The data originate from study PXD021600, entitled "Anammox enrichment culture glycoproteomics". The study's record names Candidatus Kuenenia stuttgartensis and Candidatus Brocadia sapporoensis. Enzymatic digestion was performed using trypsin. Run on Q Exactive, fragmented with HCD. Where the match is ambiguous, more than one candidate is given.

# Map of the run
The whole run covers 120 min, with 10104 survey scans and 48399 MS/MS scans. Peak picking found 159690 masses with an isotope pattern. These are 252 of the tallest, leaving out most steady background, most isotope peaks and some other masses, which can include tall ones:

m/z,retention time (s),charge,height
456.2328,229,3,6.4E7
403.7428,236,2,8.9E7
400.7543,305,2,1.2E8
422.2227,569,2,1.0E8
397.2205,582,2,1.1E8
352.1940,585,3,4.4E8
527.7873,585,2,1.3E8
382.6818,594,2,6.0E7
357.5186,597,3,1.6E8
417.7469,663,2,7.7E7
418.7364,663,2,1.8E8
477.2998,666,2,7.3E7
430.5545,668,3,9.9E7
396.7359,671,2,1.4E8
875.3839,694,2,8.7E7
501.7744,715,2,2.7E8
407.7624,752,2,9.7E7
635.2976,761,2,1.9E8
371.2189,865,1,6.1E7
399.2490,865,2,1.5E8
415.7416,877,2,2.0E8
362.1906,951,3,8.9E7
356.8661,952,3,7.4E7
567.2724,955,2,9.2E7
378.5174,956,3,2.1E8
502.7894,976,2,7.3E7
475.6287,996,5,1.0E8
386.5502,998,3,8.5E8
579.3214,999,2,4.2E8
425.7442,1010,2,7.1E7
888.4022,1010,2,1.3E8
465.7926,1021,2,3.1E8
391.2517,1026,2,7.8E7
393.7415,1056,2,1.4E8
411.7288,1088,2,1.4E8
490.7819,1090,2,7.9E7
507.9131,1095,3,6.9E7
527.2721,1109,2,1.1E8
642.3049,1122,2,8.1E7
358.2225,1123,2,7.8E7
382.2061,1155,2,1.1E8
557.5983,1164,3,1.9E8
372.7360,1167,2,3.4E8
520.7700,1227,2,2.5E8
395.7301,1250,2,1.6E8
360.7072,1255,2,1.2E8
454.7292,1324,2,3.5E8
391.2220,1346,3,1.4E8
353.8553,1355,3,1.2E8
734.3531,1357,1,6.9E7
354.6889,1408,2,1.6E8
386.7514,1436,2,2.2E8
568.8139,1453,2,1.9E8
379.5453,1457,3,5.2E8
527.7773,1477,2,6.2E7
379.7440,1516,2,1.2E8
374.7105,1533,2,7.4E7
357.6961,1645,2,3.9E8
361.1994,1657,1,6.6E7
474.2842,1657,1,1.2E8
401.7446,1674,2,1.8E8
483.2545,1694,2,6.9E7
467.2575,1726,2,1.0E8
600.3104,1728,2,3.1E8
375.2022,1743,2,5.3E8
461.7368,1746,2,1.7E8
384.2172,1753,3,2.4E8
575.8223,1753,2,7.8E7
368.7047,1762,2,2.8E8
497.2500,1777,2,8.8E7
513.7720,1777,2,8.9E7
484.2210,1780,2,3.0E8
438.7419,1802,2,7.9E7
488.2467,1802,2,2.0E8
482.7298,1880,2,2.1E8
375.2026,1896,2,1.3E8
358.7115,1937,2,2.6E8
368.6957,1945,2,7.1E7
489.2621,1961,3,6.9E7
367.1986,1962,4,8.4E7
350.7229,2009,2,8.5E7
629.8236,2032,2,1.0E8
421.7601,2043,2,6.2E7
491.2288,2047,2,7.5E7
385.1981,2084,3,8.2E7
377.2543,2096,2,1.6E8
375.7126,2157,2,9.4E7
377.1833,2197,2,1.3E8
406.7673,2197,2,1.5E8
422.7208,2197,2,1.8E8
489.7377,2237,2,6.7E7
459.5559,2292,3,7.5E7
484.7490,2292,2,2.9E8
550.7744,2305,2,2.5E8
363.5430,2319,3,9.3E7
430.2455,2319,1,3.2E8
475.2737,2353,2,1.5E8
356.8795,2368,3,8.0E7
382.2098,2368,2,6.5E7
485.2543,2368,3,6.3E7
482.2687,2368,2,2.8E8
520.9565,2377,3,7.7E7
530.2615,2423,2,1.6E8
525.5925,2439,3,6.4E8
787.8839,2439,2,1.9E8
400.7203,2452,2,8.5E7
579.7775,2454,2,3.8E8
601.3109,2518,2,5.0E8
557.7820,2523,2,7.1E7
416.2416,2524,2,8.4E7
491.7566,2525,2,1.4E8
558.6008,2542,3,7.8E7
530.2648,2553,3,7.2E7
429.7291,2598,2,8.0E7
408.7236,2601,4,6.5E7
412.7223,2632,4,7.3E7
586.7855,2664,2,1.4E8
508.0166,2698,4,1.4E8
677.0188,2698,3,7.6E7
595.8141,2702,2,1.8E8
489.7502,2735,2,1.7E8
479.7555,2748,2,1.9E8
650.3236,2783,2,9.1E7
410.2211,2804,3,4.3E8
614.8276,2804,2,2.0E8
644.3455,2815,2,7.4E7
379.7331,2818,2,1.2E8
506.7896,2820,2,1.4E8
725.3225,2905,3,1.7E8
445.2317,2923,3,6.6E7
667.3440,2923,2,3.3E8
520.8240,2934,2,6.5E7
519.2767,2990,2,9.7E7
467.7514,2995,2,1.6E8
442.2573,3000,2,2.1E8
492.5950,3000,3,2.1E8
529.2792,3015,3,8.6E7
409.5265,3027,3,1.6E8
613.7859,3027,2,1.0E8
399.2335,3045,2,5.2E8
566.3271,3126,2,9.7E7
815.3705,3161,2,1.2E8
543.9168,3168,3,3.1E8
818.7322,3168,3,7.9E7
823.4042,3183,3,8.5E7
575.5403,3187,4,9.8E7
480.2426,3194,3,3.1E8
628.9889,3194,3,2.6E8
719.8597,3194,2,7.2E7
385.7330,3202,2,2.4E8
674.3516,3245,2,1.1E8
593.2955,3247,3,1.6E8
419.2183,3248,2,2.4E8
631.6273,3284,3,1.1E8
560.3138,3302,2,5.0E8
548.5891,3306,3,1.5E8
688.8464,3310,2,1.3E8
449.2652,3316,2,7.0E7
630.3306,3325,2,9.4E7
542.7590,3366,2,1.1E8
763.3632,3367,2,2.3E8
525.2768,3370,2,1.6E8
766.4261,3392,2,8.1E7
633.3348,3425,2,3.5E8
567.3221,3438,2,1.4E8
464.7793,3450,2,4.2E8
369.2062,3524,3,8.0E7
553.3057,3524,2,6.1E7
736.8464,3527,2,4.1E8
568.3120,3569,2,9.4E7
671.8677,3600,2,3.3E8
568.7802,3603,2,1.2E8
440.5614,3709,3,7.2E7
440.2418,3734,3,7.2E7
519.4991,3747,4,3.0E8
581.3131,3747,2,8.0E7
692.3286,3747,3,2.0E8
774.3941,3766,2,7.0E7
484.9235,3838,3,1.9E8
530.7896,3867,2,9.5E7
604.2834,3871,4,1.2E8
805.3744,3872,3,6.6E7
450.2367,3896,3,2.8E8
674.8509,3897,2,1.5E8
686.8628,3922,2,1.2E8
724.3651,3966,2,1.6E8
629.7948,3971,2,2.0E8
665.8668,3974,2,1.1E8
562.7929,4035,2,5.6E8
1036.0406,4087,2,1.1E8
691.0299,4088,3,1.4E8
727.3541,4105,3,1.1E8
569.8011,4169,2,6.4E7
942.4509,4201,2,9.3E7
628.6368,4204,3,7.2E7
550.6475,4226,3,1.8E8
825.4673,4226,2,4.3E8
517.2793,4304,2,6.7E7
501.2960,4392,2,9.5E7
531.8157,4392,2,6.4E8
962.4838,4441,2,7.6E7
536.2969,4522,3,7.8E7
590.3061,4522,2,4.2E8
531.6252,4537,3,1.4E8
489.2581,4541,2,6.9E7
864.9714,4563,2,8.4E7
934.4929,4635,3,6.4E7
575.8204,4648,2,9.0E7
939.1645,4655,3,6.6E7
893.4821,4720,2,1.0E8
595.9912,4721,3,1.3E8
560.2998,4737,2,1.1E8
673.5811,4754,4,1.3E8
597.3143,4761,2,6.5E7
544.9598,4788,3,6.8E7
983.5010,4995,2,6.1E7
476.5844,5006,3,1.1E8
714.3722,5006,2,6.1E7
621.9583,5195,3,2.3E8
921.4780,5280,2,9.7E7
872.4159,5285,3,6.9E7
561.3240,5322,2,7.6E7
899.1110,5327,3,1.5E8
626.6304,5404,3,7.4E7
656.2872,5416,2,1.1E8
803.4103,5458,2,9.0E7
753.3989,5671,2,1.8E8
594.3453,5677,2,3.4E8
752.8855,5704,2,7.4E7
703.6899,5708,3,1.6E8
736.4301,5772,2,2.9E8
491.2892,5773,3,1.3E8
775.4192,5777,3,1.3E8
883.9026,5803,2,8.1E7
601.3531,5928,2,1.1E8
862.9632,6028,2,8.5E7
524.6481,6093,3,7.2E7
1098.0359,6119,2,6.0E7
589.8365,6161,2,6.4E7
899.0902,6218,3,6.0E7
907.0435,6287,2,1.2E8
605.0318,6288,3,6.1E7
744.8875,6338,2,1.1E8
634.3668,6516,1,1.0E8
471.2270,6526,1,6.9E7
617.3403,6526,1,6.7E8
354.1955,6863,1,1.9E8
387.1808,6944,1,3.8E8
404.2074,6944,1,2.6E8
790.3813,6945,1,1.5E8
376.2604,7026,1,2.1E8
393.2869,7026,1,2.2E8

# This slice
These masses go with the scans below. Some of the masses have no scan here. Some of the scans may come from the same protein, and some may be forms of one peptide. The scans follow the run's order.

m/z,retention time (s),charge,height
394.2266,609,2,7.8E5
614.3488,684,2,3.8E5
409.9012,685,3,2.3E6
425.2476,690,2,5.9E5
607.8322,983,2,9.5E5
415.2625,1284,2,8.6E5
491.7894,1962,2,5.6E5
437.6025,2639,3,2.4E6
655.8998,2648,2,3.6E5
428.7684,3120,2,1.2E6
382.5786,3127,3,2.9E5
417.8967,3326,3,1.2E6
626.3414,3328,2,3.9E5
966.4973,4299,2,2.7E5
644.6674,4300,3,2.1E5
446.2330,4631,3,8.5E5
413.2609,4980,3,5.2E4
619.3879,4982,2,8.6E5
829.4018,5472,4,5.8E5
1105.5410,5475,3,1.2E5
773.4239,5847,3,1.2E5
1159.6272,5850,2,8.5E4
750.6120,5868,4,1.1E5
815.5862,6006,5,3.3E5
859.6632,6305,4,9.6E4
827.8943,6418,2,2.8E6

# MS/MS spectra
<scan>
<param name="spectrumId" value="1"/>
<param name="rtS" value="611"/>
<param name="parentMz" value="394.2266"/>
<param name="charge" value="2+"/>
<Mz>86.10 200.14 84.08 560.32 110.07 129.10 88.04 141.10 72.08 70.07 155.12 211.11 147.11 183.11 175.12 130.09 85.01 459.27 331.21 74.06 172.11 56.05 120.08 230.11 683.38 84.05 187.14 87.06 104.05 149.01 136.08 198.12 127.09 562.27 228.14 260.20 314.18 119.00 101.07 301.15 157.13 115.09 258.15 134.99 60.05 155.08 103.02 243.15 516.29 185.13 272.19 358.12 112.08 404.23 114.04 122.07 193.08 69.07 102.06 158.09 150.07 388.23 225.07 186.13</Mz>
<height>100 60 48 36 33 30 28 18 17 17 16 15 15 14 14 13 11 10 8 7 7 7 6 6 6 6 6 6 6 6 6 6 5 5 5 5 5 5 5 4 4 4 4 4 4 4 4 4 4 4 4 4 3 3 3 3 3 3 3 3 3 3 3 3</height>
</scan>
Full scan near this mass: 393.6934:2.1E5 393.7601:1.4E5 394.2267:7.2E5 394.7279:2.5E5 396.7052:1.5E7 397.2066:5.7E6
Best candidate: NITQAAR[Methyl] (prob. 0.35); else something else (prob. 0.65)
Peak annotations:
86.10 → immonium L/I
200.14 → a2
560.32 → y5
211.11 → b2-NH3
459.27 → y4
331.21 → y3
74.06 → immonium T
172.11 → y1-NH3
84.05 → immonium Q-NH3
87.06 → a1
228.14 → b2
314.18 → y3-NH3
101.07 → immonium Q
301.15 → internal TQA
243.15 → y2-NH3

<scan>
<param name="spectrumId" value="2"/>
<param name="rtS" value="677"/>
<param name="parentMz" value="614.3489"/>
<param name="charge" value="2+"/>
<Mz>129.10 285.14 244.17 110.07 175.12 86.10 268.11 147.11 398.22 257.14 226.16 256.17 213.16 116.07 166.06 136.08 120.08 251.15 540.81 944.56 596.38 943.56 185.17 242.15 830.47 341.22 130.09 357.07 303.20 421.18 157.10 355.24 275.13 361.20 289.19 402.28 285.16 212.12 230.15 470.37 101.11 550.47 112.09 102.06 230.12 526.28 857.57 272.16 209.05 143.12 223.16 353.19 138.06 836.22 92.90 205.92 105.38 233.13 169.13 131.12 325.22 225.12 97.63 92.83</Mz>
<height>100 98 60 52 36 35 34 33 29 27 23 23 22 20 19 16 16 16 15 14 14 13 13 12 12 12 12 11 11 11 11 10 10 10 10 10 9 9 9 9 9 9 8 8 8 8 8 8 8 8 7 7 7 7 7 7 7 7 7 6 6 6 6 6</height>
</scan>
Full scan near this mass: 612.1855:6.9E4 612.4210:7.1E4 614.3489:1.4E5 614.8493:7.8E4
Best candidate: FHLQQTTKPK (prob. 0.99)
Peak annotations:
129.10 → y1-H2O
285.14 → b2
244.17 → y2
110.07 → immonium H
86.10 → immonium L/I
147.11 → y1
398.22 → b3
257.14 → a2
226.16 → y2-H2O
120.08 → immonium F
540.81 → y9²⁺
944.56 → y8 13C
943.56 → y8
830.47 → y7
130.09 → y1-NH3
355.24 → y3-NH3
101.11 → immonium K
526.28 → b4

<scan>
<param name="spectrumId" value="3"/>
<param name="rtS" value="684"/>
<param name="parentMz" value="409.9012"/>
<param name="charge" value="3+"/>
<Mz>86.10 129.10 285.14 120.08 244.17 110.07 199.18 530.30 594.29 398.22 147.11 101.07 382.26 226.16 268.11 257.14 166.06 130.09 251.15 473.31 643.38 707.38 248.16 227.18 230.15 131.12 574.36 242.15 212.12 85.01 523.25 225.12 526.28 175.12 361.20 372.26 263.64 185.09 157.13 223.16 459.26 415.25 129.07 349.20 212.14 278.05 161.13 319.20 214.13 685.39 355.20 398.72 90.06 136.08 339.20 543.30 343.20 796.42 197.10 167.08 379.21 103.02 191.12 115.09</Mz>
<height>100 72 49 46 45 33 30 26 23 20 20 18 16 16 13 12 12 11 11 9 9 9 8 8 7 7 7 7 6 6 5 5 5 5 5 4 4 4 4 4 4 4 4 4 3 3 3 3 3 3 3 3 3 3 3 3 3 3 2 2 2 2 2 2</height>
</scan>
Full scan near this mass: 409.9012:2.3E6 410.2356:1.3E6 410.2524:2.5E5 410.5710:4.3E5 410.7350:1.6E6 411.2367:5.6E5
Same neutral mass as scan 2, at another charge and at about the same time. Recurring here: scan 2's b2, b3, b4, y1 and y2.
Best candidate: FHLQQTTKPK (prob. 0.99)
Peak annotations:
86.10 → immonium L/I
129.10 → y1-H2O
285.14 → b2
120.08 → immonium F
244.17 → y2
110.07 → immonium H
398.22 → b3
147.11 → y1
101.07 → immonium Q
226.16 → y2-H2O
257.14 → a2
130.09 → y1-NH3
251.15 → internal HL
473.31 → y4
230.15 → internal TK
574.36 → y5
242.15 → internal LQ
526.28 → b4
372.26 → y3
263.64 → b4²⁺
223.16 → internal HL-CO
459.26 → internal QTTK
212.14 → internal TK-H2O
685.39 → y6-NH3
343.20 → y6-NH3²⁺
379.21 → internal HLQ

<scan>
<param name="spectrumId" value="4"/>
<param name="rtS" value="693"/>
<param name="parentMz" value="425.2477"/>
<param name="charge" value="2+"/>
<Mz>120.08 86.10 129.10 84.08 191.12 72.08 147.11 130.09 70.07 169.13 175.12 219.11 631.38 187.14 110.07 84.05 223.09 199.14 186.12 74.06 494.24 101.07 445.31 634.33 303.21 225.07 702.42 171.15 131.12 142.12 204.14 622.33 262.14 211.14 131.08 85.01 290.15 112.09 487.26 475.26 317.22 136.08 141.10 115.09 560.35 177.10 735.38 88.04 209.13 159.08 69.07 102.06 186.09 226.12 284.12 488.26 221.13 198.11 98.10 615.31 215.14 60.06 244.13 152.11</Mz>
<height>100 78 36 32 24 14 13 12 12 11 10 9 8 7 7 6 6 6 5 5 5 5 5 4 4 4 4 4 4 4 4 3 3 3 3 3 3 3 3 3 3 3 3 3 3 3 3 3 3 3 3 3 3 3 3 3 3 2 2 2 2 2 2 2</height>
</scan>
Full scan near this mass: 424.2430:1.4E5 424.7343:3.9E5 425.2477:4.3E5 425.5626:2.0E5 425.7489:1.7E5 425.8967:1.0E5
Best candidate: FASLINGK (prob. 0.35); else something else (prob. 0.65)
Peak annotations:
120.08 → immonium F
86.10 → immonium L/I
129.10 → y1-H2O
84.08 → immonium K-NH3
191.12 → a2
147.11 → y1
130.09 → y1-NH3
219.11 → b2
631.38 → y6
186.12 → y2-H2O
702.42 → y7
204.14 → y2
131.08 → internal AS-CO
159.08 → internal AS

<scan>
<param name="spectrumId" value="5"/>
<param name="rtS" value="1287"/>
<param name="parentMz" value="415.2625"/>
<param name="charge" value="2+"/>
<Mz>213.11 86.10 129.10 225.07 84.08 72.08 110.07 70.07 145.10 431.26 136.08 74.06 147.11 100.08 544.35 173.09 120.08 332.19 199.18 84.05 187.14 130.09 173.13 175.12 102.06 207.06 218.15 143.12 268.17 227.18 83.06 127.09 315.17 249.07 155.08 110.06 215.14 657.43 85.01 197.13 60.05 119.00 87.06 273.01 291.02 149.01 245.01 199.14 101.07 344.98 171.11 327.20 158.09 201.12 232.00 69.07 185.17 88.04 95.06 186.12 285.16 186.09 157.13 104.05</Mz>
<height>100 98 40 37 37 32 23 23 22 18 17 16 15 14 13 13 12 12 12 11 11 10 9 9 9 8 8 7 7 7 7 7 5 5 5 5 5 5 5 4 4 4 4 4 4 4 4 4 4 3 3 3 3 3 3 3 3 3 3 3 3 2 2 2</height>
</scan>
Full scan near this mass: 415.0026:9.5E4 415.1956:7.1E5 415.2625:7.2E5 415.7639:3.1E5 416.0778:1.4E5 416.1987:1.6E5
Best candidate: ATLIVNAK (prob. 0.99)
Peak annotations:
86.10 → immonium L/I
129.10 → y1-H2O
84.08 → immonium K-NH3
72.08 → immonium V
145.10 → a2
431.26 → y4
74.06 → immonium T
147.11 → y1
544.35 → y5
173.09 → b2
332.19 → y3
130.09 → y1-NH3
218.15 → y2
268.17 → b3-H2O
315.17 → y3-NH3
155.08 → b2-H2O
657.43 → y6
87.06 → immonium N
327.20 → internal IVN
201.12 → y2-NH3

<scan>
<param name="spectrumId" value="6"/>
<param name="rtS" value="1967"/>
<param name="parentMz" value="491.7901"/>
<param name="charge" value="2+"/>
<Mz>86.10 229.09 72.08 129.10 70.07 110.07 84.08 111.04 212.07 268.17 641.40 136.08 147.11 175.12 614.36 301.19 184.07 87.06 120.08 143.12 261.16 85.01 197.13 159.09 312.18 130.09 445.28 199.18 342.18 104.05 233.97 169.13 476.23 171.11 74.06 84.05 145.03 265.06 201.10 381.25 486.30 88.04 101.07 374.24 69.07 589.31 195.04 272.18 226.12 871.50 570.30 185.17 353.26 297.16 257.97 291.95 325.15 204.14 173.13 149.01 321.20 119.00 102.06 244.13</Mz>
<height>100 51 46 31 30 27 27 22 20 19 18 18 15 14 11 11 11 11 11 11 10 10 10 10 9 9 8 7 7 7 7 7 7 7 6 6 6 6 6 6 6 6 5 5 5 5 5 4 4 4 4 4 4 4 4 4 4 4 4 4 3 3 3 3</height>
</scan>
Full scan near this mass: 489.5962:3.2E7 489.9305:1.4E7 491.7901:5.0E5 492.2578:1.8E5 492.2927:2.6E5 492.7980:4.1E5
Best candidate: NNIPVALNK (prob. 0.99)
Peak annotations:
86.10 → immonium L/I
229.09 → b2
72.08 → immonium V
129.10 → y1-H2O
70.07 → immonium P
84.08 → immonium K-NH3
212.07 → b2-NH3
268.17 → internal PVA
641.40 → y6
147.11 → y1
87.06 → a1
143.12 → internal VA-CO
261.16 → y2
197.13 → internal PV
130.09 → y1-NH3
445.28 → y4
342.18 → b3
169.13 → internal PV-CO
171.11 → internal VA
201.10 → a2
381.25 → internal IPVA
374.24 → y3
325.15 → b3-NH3
321.20 → y6²⁺
244.13 → y2-NH3

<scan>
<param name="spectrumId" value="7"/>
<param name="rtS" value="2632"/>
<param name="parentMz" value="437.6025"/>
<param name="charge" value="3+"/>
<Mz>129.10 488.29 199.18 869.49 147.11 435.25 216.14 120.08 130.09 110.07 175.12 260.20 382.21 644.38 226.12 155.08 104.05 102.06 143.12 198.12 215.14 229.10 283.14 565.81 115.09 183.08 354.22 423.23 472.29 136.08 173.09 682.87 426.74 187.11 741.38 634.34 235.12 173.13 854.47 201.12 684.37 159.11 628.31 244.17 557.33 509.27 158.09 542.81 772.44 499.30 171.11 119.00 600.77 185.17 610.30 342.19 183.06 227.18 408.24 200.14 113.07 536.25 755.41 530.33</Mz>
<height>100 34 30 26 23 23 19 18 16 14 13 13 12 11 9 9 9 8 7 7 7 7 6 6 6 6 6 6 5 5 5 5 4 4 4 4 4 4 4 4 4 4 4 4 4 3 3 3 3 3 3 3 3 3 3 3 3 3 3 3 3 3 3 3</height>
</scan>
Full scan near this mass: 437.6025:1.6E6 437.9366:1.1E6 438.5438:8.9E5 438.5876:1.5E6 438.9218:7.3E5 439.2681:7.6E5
Best candidate: IISKPQGVPMLK (prob. 0.99)
Peak annotations:
129.10 → y1-H2O
488.29 → y4
199.18 → a2
869.49 → y8
147.11 → y1
435.25 → y8²⁺
130.09 → y1-NH3
260.20 → y2
382.21 → internal PQGV
644.38 → y6
104.05 → immonium M
283.14 → internal PQG
354.22 → internal KPQ
426.74 → y8-NH3²⁺
542.81 → y10²⁺
772.44 → y7
499.30 → y9²⁺
610.30 → internal PQGVPM
342.19 → internal PML
227.18 → b2
755.41 → y7-NH3

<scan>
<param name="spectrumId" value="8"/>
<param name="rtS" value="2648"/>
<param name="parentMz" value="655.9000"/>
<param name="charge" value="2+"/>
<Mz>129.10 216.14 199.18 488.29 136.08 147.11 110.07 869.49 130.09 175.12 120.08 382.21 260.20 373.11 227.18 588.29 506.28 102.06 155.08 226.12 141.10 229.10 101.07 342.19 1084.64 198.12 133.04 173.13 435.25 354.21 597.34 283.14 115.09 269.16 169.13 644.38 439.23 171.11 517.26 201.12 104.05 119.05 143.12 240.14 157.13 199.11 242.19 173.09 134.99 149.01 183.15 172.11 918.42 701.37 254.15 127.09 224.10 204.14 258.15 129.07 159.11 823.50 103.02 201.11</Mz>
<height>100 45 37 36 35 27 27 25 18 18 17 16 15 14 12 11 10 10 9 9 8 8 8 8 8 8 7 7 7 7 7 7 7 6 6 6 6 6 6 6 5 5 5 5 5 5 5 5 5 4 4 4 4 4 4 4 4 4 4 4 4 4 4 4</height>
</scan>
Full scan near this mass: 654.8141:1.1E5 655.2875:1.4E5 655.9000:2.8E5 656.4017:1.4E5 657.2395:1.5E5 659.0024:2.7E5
Same neutral mass as scan 7, in a different charge state and at about the same time. Shared peaks include scan 7's b2, y1, y2, y4, y6, y8 and y8²⁺.
Best candidate: IISKPQGVPMLK (prob. 0.99)
Peak annotations:
129.10 → y1-H2O
199.18 → a2
488.29 → y4
147.11 → y1
869.49 → y8
130.09 → y1-NH3
382.21 → internal PQGV
260.20 → y2
227.18 → b2
101.07 → immonium Q
342.19 → internal PML
435.25 → y8²⁺
354.21 → internal KPQ
283.14 → internal PQG
644.38 → y6
104.05 → immonium M
242.19 → y2-H2O
254.15 → internal GVP
823.50 → b8

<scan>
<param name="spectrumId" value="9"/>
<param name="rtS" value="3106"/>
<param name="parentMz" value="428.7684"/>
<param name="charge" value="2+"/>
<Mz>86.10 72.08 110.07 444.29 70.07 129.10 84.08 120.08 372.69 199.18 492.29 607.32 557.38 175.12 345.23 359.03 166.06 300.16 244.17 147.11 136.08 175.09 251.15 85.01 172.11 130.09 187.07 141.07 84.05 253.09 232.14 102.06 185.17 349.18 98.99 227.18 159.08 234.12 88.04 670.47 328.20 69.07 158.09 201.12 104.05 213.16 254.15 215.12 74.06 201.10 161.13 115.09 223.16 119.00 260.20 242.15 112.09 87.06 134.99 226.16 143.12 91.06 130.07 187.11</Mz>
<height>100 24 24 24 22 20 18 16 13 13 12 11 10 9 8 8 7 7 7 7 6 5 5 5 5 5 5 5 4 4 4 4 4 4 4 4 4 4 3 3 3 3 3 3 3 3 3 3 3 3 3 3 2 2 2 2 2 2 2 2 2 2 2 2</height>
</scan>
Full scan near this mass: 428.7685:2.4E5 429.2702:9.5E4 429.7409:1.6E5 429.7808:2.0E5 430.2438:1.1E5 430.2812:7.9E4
Best candidate: ADLIVLGR (prob. 0.99)
Peak annotations:
86.10 → immonium L/I
72.08 → immonium V
444.29 → y4
199.18 → internal LI-CO
557.38 → y5
175.12 → y1
345.23 → y3
300.16 → b3
187.07 → b2
232.14 → y2
185.17 → internal IV-CO
227.18 → internal LI
159.08 → a2
88.04 → immonium D
670.47 → y6
328.20 → y3-NH3
158.09 → y1-NH3
213.16 → internal IV
215.12 → y2-NH3
112.09 → immonium R-NH3

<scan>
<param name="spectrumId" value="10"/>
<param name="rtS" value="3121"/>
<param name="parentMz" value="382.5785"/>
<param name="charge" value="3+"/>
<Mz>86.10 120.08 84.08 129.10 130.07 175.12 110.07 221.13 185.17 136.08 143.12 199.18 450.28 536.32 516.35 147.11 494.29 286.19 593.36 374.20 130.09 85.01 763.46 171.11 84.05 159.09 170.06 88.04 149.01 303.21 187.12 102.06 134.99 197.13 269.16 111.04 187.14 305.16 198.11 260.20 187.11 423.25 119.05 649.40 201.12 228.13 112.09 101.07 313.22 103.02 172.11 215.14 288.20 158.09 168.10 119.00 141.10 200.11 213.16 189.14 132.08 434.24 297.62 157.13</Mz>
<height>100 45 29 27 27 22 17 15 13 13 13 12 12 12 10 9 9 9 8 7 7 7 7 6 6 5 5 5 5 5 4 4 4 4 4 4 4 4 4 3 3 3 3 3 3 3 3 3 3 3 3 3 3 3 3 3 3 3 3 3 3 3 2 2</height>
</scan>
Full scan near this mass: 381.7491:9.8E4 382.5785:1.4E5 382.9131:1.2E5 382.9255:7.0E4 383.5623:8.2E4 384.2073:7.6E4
Best candidate: VLGLGLVAHPR[Methyl] (prob. 0.70); else something else (prob. 0.30)
Peak annotations:
86.10 → immonium L/I
110.07 → immonium H
185.17 → a2
494.29 → y4
286.19 → y2
593.36 → y5
763.46 → y7
269.16 → y2-NH3
423.25 → y3
228.13 → internal GLG
172.11 → y1-NH3
213.16 → b2
189.14 → y1

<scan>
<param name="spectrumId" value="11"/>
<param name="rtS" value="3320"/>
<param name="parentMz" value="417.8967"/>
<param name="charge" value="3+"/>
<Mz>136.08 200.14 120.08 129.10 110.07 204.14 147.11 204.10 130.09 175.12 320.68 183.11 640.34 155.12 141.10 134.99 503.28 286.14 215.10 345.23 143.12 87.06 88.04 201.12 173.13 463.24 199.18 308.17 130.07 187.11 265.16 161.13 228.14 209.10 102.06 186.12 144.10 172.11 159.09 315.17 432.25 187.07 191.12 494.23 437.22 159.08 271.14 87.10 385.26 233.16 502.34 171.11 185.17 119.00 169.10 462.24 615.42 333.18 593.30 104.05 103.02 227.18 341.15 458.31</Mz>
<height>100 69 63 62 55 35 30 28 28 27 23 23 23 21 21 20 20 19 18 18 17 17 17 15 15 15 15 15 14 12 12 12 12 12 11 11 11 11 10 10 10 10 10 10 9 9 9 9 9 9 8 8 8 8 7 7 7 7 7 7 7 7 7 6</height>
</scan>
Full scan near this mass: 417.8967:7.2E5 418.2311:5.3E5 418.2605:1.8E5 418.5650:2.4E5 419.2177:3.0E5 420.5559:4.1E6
Best candidate: NLVDAVHAVEGK (prob. 0.99)
Peak annotations:
200.14 → a2
129.10 → y1-H2O
110.07 → immonium H
204.14 → y2
147.11 → y1
130.09 → y1-NH3
320.68 → y6²⁺
640.34 → y6
503.28 → y5
286.14 → internal VDA
87.06 → a1
88.04 → immonium D
463.24 → y9²⁺
308.17 → internal AVH
187.11 → y2-NH3
228.14 → b2
102.06 → immonium E
186.12 → y2-H2O
315.17 → y3-H2O
432.25 → y4
437.22 → internal HAVE
333.18 → y3

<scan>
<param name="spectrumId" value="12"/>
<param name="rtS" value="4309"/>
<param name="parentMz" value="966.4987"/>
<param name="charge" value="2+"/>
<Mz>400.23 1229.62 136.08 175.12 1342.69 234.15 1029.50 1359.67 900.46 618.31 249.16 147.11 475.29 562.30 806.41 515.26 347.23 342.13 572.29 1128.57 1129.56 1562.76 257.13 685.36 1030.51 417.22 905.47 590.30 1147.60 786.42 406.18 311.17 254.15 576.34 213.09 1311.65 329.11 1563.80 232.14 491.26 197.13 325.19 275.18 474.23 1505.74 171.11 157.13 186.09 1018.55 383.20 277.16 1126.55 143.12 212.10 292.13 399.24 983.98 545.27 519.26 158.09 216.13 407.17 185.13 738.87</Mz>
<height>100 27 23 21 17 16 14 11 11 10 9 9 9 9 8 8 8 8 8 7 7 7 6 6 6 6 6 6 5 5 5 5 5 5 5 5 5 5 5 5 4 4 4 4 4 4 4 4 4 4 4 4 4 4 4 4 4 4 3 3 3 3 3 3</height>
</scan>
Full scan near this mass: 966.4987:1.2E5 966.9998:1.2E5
Best candidate: ALGGAGYITVENTAVDPAGR (prob. 0.99)
Peak annotations:
400.23 → y4
1229.62 → y12
136.08 → immonium Y
175.12 → y1
1342.69 → y13
1029.50 → y10
900.46 → y9
249.16 → internal YI-CO
562.30 → a7
515.26 → y5
572.29 → b7-H2O
1128.57 → y11
1129.56 → b12-NH3
1562.76 → y15
685.36 → y7
590.30 → b7
786.42 → y8
213.09 → internal DP
232.14 → y2
1505.74 → y14
171.11 → internal LG
157.13 → a2
186.09 → internal GGA
383.20 → y4-NH3
277.16 → internal YI
143.12 → internal LG-CO
292.13 → internal AGY
158.09 → y1-NH3
185.13 → b2

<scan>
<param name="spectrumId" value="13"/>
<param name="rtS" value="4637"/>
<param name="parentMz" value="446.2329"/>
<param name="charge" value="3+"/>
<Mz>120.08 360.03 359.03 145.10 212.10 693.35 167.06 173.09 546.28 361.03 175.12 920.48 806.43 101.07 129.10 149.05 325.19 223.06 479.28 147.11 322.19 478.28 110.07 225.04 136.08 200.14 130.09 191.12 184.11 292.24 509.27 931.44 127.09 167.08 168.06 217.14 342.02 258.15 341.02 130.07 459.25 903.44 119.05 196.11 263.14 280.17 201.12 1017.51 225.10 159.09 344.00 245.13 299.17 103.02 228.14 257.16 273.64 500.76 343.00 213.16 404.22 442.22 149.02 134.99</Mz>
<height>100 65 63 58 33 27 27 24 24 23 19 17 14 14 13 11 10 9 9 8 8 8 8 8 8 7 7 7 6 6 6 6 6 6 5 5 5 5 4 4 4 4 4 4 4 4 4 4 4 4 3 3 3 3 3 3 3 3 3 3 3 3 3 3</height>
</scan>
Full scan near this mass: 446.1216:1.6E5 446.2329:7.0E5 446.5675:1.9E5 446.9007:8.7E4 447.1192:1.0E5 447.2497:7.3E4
Best candidate: TAFPNLFSHFR (prob. 0.99)
Peak annotations:
120.08 → immonium F
145.10 → a2
212.10 → internal PN
693.35 → y5
173.09 → b2
546.28 → y4
175.12 → y1
920.48 → y7
806.43 → y6
325.19 → internal PNL
322.19 → y2
110.07 → immonium H
200.14 → internal NL-CO
184.11 → internal PN-CO
509.27 → y8²⁺
217.14 → internal FP-CO
459.25 → y3
903.44 → y7-NH3
225.10 → internal SH
245.13 → internal FP
228.14 → internal NL
273.64 → y4²⁺
500.76 → y8-NH3²⁺
442.22 → y3-NH3

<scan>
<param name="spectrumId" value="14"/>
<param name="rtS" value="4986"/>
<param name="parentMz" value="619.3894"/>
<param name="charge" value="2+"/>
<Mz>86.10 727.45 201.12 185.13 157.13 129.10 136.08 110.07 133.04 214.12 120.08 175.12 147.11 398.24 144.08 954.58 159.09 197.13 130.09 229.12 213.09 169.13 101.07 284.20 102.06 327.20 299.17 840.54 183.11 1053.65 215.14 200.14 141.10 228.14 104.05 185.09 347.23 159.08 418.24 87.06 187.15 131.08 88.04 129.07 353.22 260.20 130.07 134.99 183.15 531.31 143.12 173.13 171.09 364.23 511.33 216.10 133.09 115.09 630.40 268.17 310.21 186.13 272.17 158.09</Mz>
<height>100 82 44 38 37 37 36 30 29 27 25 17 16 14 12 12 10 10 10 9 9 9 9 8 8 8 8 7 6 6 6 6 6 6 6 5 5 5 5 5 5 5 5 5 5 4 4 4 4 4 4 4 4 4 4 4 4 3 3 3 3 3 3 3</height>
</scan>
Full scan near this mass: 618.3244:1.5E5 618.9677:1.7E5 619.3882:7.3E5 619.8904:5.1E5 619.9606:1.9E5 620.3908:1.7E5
Best candidate: AIVNIPVLSVGR (prob. 0.99)
Peak annotations:
86.10 → immonium L/I
727.45 → y7
201.12 → internal LS
185.13 → b2
157.13 → a2
214.12 → internal VN
175.12 → y1
398.24 → b4
954.58 → y9
197.13 → internal PV
169.13 → internal PV-CO
284.20 → b3
327.20 → internal IVN
840.54 → y8
183.11 → internal LS-H2O
1053.65 → y10
200.14 → internal NI-CO
228.14 → internal NI
418.24 → y4
87.06 → immonium N
173.13 → internal LS-CO
364.23 → y7²⁺
511.33 → b5
630.40 → y6
310.21 → internal IPV
186.13 → internal VN-CO
158.09 → y1-NH3

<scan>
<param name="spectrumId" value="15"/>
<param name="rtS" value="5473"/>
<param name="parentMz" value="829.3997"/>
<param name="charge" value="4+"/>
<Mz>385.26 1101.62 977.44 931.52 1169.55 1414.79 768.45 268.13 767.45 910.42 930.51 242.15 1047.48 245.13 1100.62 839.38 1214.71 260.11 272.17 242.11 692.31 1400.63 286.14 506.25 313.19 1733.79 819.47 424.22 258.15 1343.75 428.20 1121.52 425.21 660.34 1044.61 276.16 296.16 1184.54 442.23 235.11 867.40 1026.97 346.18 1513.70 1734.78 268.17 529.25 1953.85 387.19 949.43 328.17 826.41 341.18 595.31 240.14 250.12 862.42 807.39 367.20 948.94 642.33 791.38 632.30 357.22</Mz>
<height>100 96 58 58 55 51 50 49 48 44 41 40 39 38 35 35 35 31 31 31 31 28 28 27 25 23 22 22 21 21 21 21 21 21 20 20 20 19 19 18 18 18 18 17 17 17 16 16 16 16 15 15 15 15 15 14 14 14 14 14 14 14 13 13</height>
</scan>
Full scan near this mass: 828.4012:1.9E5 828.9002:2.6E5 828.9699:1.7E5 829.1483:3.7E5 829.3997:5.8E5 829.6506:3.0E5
Best candidate: MITASVGMAIPSTVGYGYLSEHHAFGETEEK with an M+2 precursor (prob. 0.99)
Peak annotations:
977.44 → y17²⁺
1169.55 → y21²⁺
268.13 → internal PST-H2O
910.42 → y8
1047.48 → y9
245.13 → b2
839.38 → y7
260.11 → internal GMA
692.31 → y6
1400.63 → y12
286.14 → internal PST
506.25 → y4
1733.79 → y15
258.15 → y2-H2O
660.34 → b7
276.16 → y2
1184.54 → y10
442.23 → internal PSTVG
867.40 → y15²⁺
1026.97 → y18²⁺
346.18 → b3
1513.70 → y13
1953.85 → y17
387.19 → y3-H2O
328.17 → b3-H2O
862.42 → b9
948.94 → y16²⁺
642.33 → b7-H2O
791.38 → b8

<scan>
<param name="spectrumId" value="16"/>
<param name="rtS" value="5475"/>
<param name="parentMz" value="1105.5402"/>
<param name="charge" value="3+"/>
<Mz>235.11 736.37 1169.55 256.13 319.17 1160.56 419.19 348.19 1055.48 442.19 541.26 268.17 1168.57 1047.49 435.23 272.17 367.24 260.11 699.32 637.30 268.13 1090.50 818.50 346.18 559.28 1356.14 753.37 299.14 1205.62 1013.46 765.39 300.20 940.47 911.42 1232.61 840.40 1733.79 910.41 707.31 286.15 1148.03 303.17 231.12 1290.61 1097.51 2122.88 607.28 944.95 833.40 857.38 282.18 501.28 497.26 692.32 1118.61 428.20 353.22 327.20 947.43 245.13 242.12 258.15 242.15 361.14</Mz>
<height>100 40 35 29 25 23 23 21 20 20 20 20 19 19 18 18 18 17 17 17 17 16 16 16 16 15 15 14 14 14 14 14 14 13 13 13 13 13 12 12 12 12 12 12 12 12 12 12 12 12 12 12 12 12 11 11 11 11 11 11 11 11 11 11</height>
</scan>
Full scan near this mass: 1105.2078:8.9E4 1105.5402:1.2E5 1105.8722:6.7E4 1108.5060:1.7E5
Best candidate: MITASVGMAIPSTVGYGYLSEHHAFGETEEK with an M+2 precursor (prob. 0.60); else something else (prob. 0.40)
Peak annotations:
1169.55 → y21²⁺
1047.49 → y9
346.18 → b3
911.42 → y8 13C
1733.79 → y15
910.41 → y8
692.32 → y6
245.13 → b2
258.15 → y2-H2O

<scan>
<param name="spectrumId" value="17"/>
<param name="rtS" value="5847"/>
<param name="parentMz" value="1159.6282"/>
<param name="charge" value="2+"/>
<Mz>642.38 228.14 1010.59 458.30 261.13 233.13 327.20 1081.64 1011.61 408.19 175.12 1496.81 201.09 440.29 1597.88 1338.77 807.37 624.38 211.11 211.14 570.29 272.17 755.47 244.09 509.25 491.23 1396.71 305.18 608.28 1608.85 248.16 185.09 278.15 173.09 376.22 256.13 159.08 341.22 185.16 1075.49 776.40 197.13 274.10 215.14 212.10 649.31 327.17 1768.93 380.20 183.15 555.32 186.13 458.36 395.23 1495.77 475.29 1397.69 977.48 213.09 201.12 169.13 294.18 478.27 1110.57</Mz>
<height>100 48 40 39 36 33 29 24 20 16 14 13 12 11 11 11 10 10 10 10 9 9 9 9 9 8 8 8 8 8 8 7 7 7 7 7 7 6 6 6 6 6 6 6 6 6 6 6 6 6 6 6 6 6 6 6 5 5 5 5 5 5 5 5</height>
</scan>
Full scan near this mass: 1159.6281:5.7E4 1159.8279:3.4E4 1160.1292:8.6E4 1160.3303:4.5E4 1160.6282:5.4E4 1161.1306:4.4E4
Best candidate: EALPYFTGTGTVAPSAIPSPLTK (prob. 0.90)
Peak annotations:
642.38 → y6
1010.59 → y10
458.30 → y4
1081.64 → y11
408.19 → internal PYF
201.09 → b2
440.29 → y4-H2O
1597.88 → y17
1338.77 → y14
624.38 → y6-H2O
755.47 → y7
248.16 → y2
173.09 → a2
256.13 → internal APS
327.17 → internal APSA
395.23 → internal IPSP

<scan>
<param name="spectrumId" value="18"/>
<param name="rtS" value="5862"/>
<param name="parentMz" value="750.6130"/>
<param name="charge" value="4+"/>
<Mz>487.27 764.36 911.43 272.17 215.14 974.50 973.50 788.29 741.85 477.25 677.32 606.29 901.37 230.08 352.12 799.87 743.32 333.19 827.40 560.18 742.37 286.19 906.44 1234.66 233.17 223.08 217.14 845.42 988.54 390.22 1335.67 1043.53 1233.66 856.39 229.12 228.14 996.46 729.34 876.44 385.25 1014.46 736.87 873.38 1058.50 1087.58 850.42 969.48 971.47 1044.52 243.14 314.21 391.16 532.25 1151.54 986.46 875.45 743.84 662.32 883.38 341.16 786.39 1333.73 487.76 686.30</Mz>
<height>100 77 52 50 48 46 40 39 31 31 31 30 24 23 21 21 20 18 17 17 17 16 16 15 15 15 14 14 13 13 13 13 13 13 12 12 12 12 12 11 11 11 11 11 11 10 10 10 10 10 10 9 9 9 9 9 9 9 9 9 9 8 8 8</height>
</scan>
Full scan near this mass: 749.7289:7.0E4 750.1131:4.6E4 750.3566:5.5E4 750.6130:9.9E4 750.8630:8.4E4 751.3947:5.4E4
Best candidate: AGFDGVEIHMAHGYLVNQFFSAESNTR with an M+2 precursor (prob. 0.85); else something else (prob. 0.15)
Peak annotations:
764.36 → y7
911.43 → y8
477.25 → y4
677.32 → y6
606.29 → y5
799.87 → b15²⁺
743.32 → b14²⁺
906.44 → b17²⁺
390.22 → y3
1058.50 → y9
391.16 → b4

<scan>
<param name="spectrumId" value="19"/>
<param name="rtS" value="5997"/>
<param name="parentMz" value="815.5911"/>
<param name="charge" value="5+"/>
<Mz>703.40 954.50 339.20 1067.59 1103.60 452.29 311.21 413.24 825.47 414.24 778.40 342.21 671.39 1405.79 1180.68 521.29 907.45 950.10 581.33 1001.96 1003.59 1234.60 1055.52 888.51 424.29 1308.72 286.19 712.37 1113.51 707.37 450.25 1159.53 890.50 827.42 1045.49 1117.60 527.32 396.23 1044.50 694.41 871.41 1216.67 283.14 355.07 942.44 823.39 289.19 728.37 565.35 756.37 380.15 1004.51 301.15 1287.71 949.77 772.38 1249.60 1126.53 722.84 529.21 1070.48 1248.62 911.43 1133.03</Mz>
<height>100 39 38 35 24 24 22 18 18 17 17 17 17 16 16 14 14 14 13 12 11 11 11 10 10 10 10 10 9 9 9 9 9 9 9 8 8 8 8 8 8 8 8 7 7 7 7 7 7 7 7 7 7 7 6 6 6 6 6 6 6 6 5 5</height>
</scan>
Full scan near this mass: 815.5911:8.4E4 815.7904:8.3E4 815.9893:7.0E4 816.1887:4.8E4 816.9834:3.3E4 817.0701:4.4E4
Best candidate: IDGKIPNIDAIDYTAEAHGQFGDYGDMTQRAWAFAGR with an M+3 precursor (prob. 0.25); else IDGKIPN[Deamidated]IDAIDYTAEAHGQFGDYGDMTQRAWAFAGR with an M+2 precursor (prob. 0.20); else IDGKIPNIDAIDYTAEAHGQ[Deamidated]FGDYGDMTQRAWAFAGR with an M+2 precursor (prob. 0.05); else IDGKIPNIDAIDYTAEAHGQFGDYGDMTQ[Deamidated]RAWAFAGR with an M+2 precursor (prob. 0.05); else something else (prob. 0.45)
The 1 Da shift has two readings: isotope or deamidation.
Peak annotations, assuming the first:
414.24 → b4
778.40 → y7
521.29 → y5
707.37 → y6
450.25 → y4
527.32 → b5
396.23 → b4-H2O

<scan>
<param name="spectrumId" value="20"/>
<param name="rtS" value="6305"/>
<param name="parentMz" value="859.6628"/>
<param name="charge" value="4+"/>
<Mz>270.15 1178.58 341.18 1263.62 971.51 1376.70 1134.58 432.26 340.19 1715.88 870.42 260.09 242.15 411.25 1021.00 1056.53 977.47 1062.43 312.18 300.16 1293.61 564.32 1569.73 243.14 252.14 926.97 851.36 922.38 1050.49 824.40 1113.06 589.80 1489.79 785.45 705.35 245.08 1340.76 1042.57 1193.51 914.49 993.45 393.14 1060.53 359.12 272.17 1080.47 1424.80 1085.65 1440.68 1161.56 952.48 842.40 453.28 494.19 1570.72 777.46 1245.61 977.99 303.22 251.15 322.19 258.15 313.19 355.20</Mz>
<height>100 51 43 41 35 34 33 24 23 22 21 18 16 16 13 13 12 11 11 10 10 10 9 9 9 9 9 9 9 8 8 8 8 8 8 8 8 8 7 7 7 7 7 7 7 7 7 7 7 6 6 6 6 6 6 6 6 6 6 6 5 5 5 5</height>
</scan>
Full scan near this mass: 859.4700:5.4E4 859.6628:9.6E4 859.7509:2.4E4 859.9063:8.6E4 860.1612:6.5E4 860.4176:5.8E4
Best candidate: SGDYAEDLAASMLASTLGIEFDPEKNYDERK (prob. 0.90)
Peak annotations:
1178.58 → y9
432.26 → y3
870.42 → y14²⁺
260.09 → b3
1021.00 → y17²⁺
1056.53 → y18²⁺
977.47 → y16²⁺
1062.43 → b11-H2O
300.16 → internal DLA
1293.61 → y10
1569.73 → y12
926.97 → y15²⁺
851.36 → b8
922.38 → b9
824.40 → y6
1113.06 → y19²⁺
589.80 → y9²⁺
1193.51 → b12-H2O
393.14 → internal NYD
1080.47 → b11
1440.68 → y11
1161.56 → y9-NH3
952.48 → y7
494.19 → b5
303.22 → y2
355.20 → internal PEK

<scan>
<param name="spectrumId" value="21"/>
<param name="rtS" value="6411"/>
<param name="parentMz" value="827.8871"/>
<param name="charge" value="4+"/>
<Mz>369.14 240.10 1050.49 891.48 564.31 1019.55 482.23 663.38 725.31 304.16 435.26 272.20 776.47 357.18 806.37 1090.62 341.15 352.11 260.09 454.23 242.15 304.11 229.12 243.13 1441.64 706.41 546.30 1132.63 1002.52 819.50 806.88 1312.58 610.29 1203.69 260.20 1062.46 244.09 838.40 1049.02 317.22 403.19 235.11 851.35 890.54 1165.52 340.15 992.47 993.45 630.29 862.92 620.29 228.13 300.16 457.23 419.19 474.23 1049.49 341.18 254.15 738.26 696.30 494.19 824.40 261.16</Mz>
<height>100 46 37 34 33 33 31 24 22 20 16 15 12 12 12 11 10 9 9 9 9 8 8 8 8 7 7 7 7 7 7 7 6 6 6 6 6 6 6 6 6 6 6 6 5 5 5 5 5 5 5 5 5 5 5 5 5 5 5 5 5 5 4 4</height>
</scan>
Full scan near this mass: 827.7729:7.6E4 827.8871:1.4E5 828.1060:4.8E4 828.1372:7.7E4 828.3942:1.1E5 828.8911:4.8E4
Best candidate: SGDYAEDLAASMLASTLGIEFDPEKNYDER with an M+1 precursor (prob. 0.99)
Peak annotations:
1050.49 → y8
304.16 → y2
806.37 → y13²⁺
260.09 → b3
1441.64 → y11
1312.58 → y10
1062.46 → b11-H2O
1049.02 → y18²⁺
851.35 → b8
1165.52 → y9
992.47 → y17²⁺
862.92 → y14²⁺
419.19 → y3
738.26 → b7
696.30 → y5
494.19 → b5
824.40 → y6

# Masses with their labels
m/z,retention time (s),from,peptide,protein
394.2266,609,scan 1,NITQAAR[Methyl] (only a guess),"speA, if the peptide is right"
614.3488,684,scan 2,FHLQQTTKPK,Similar to NADH oxidase (Q1PZY3)
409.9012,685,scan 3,FHLQQTTKPK,Similar to NADH oxidase (Q1PZY3)
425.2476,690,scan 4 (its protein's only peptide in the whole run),FASLINGK (only a guess),"Cache domain-containing protein (A0A1V6LYB7), if the peptide is right (rests on one peptide)"
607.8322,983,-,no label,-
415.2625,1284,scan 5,ATLIVNAK,Similar to NADH oxidase (Q1PZY3)
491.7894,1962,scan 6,NNIPVALNK,Similar to NADH oxidase (Q1PZY3)
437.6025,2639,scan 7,IISKPQGVPMLK,speA
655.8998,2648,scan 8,IISKPQGVPMLK,speA
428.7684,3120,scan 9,ADLIVLGR,Similar to NADH oxidase (Q1PZY3)
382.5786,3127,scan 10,VLGLGLVAHPR[Methyl] (uncertain),"Similar to NADH oxidase (Q1PZY3), if the peptide is right"
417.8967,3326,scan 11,NLVDAVHAVEGK,Similar to NADH oxidase (Q1PZY3)
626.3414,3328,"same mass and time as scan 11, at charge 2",NLVDAVHAVEGK,Similar to NADH oxidase (Q1PZY3)
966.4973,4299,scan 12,ALGGAGYITVENTAVDPAGR,Similar to NADH oxidase (Q1PZY3)
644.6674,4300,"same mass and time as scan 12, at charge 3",ALGGAGYITVENTAVDPAGR,Similar to NADH oxidase (Q1PZY3)
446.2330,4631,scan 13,TAFPNLFSHFR,Similar to NADH oxidase (Q1PZY3)
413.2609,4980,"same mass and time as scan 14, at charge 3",AIVNIPVLSVGR,Similar to NADH oxidase (Q1PZY3)
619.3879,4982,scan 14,AIVNIPVLSVGR,Similar to NADH oxidase (Q1PZY3)
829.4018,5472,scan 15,MITASVGMAIPSTVGYGYLSEHHAFGETEEK with an M+2 precursor,speA
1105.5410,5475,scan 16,MITASVGMAIPSTVGYGYLSEHHAFGETEEK with an M+2 precursor (uncertain),"speA, if the peptide is right"
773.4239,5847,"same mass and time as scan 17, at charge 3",EALPYFTGTGTVAPSAIPSPLTK,Similar to NADH oxidase (Q1PZY3)
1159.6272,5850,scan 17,EALPYFTGTGTVAPSAIPSPLTK,Similar to NADH oxidase (Q1PZY3)
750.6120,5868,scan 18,AGFDGVEIHMAHGYLVNQFFSAESNTR with an M+2 precursor,Similar to NADH oxidase (Q1PZY3)
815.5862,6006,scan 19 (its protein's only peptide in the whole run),IDGKIPNIDAIDYTAEAHGQFGDYGDMTQRAWAFAGR with an M+3 precursor (only a guess),"Alginate export domain-containing protein (A0A1V6LZQ8), if the peptide is right (rests on one peptide)"
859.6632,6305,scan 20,SGDYAEDLAASMLASTLGIEFDPEKNYDERK,speA
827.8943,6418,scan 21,SGDYAEDLAASMLASTLGIEFDPEKNYDER with an M+1 precursor,speA

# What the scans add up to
- Scans 2, 3, 5, 6, 9, 11, 12, 13, 14, 17 and 18: 10 peptides of Similar to NADH oxidase (kustd1906, Q1PZY3, Kuenenia stuttgartiensis). These scans cover residues 20-30, 68-87, 106-117, 128-150, 178-204, 303-314, 330-337, 389-398, 462-470 and 576-583 of its 659 residues. Scan 10 may belong here too.
- Scans 7, 8, 15, 20 and 21: 4 peptides of Pyruvoyl-dependent arginine decarboxylase AaxB (speA, Q1PZS9, Kuenenia stuttgartiensis). These scans cover residues 100-111 and 131-192 of its 230 residues. Scans 1 and 16 may belong here too.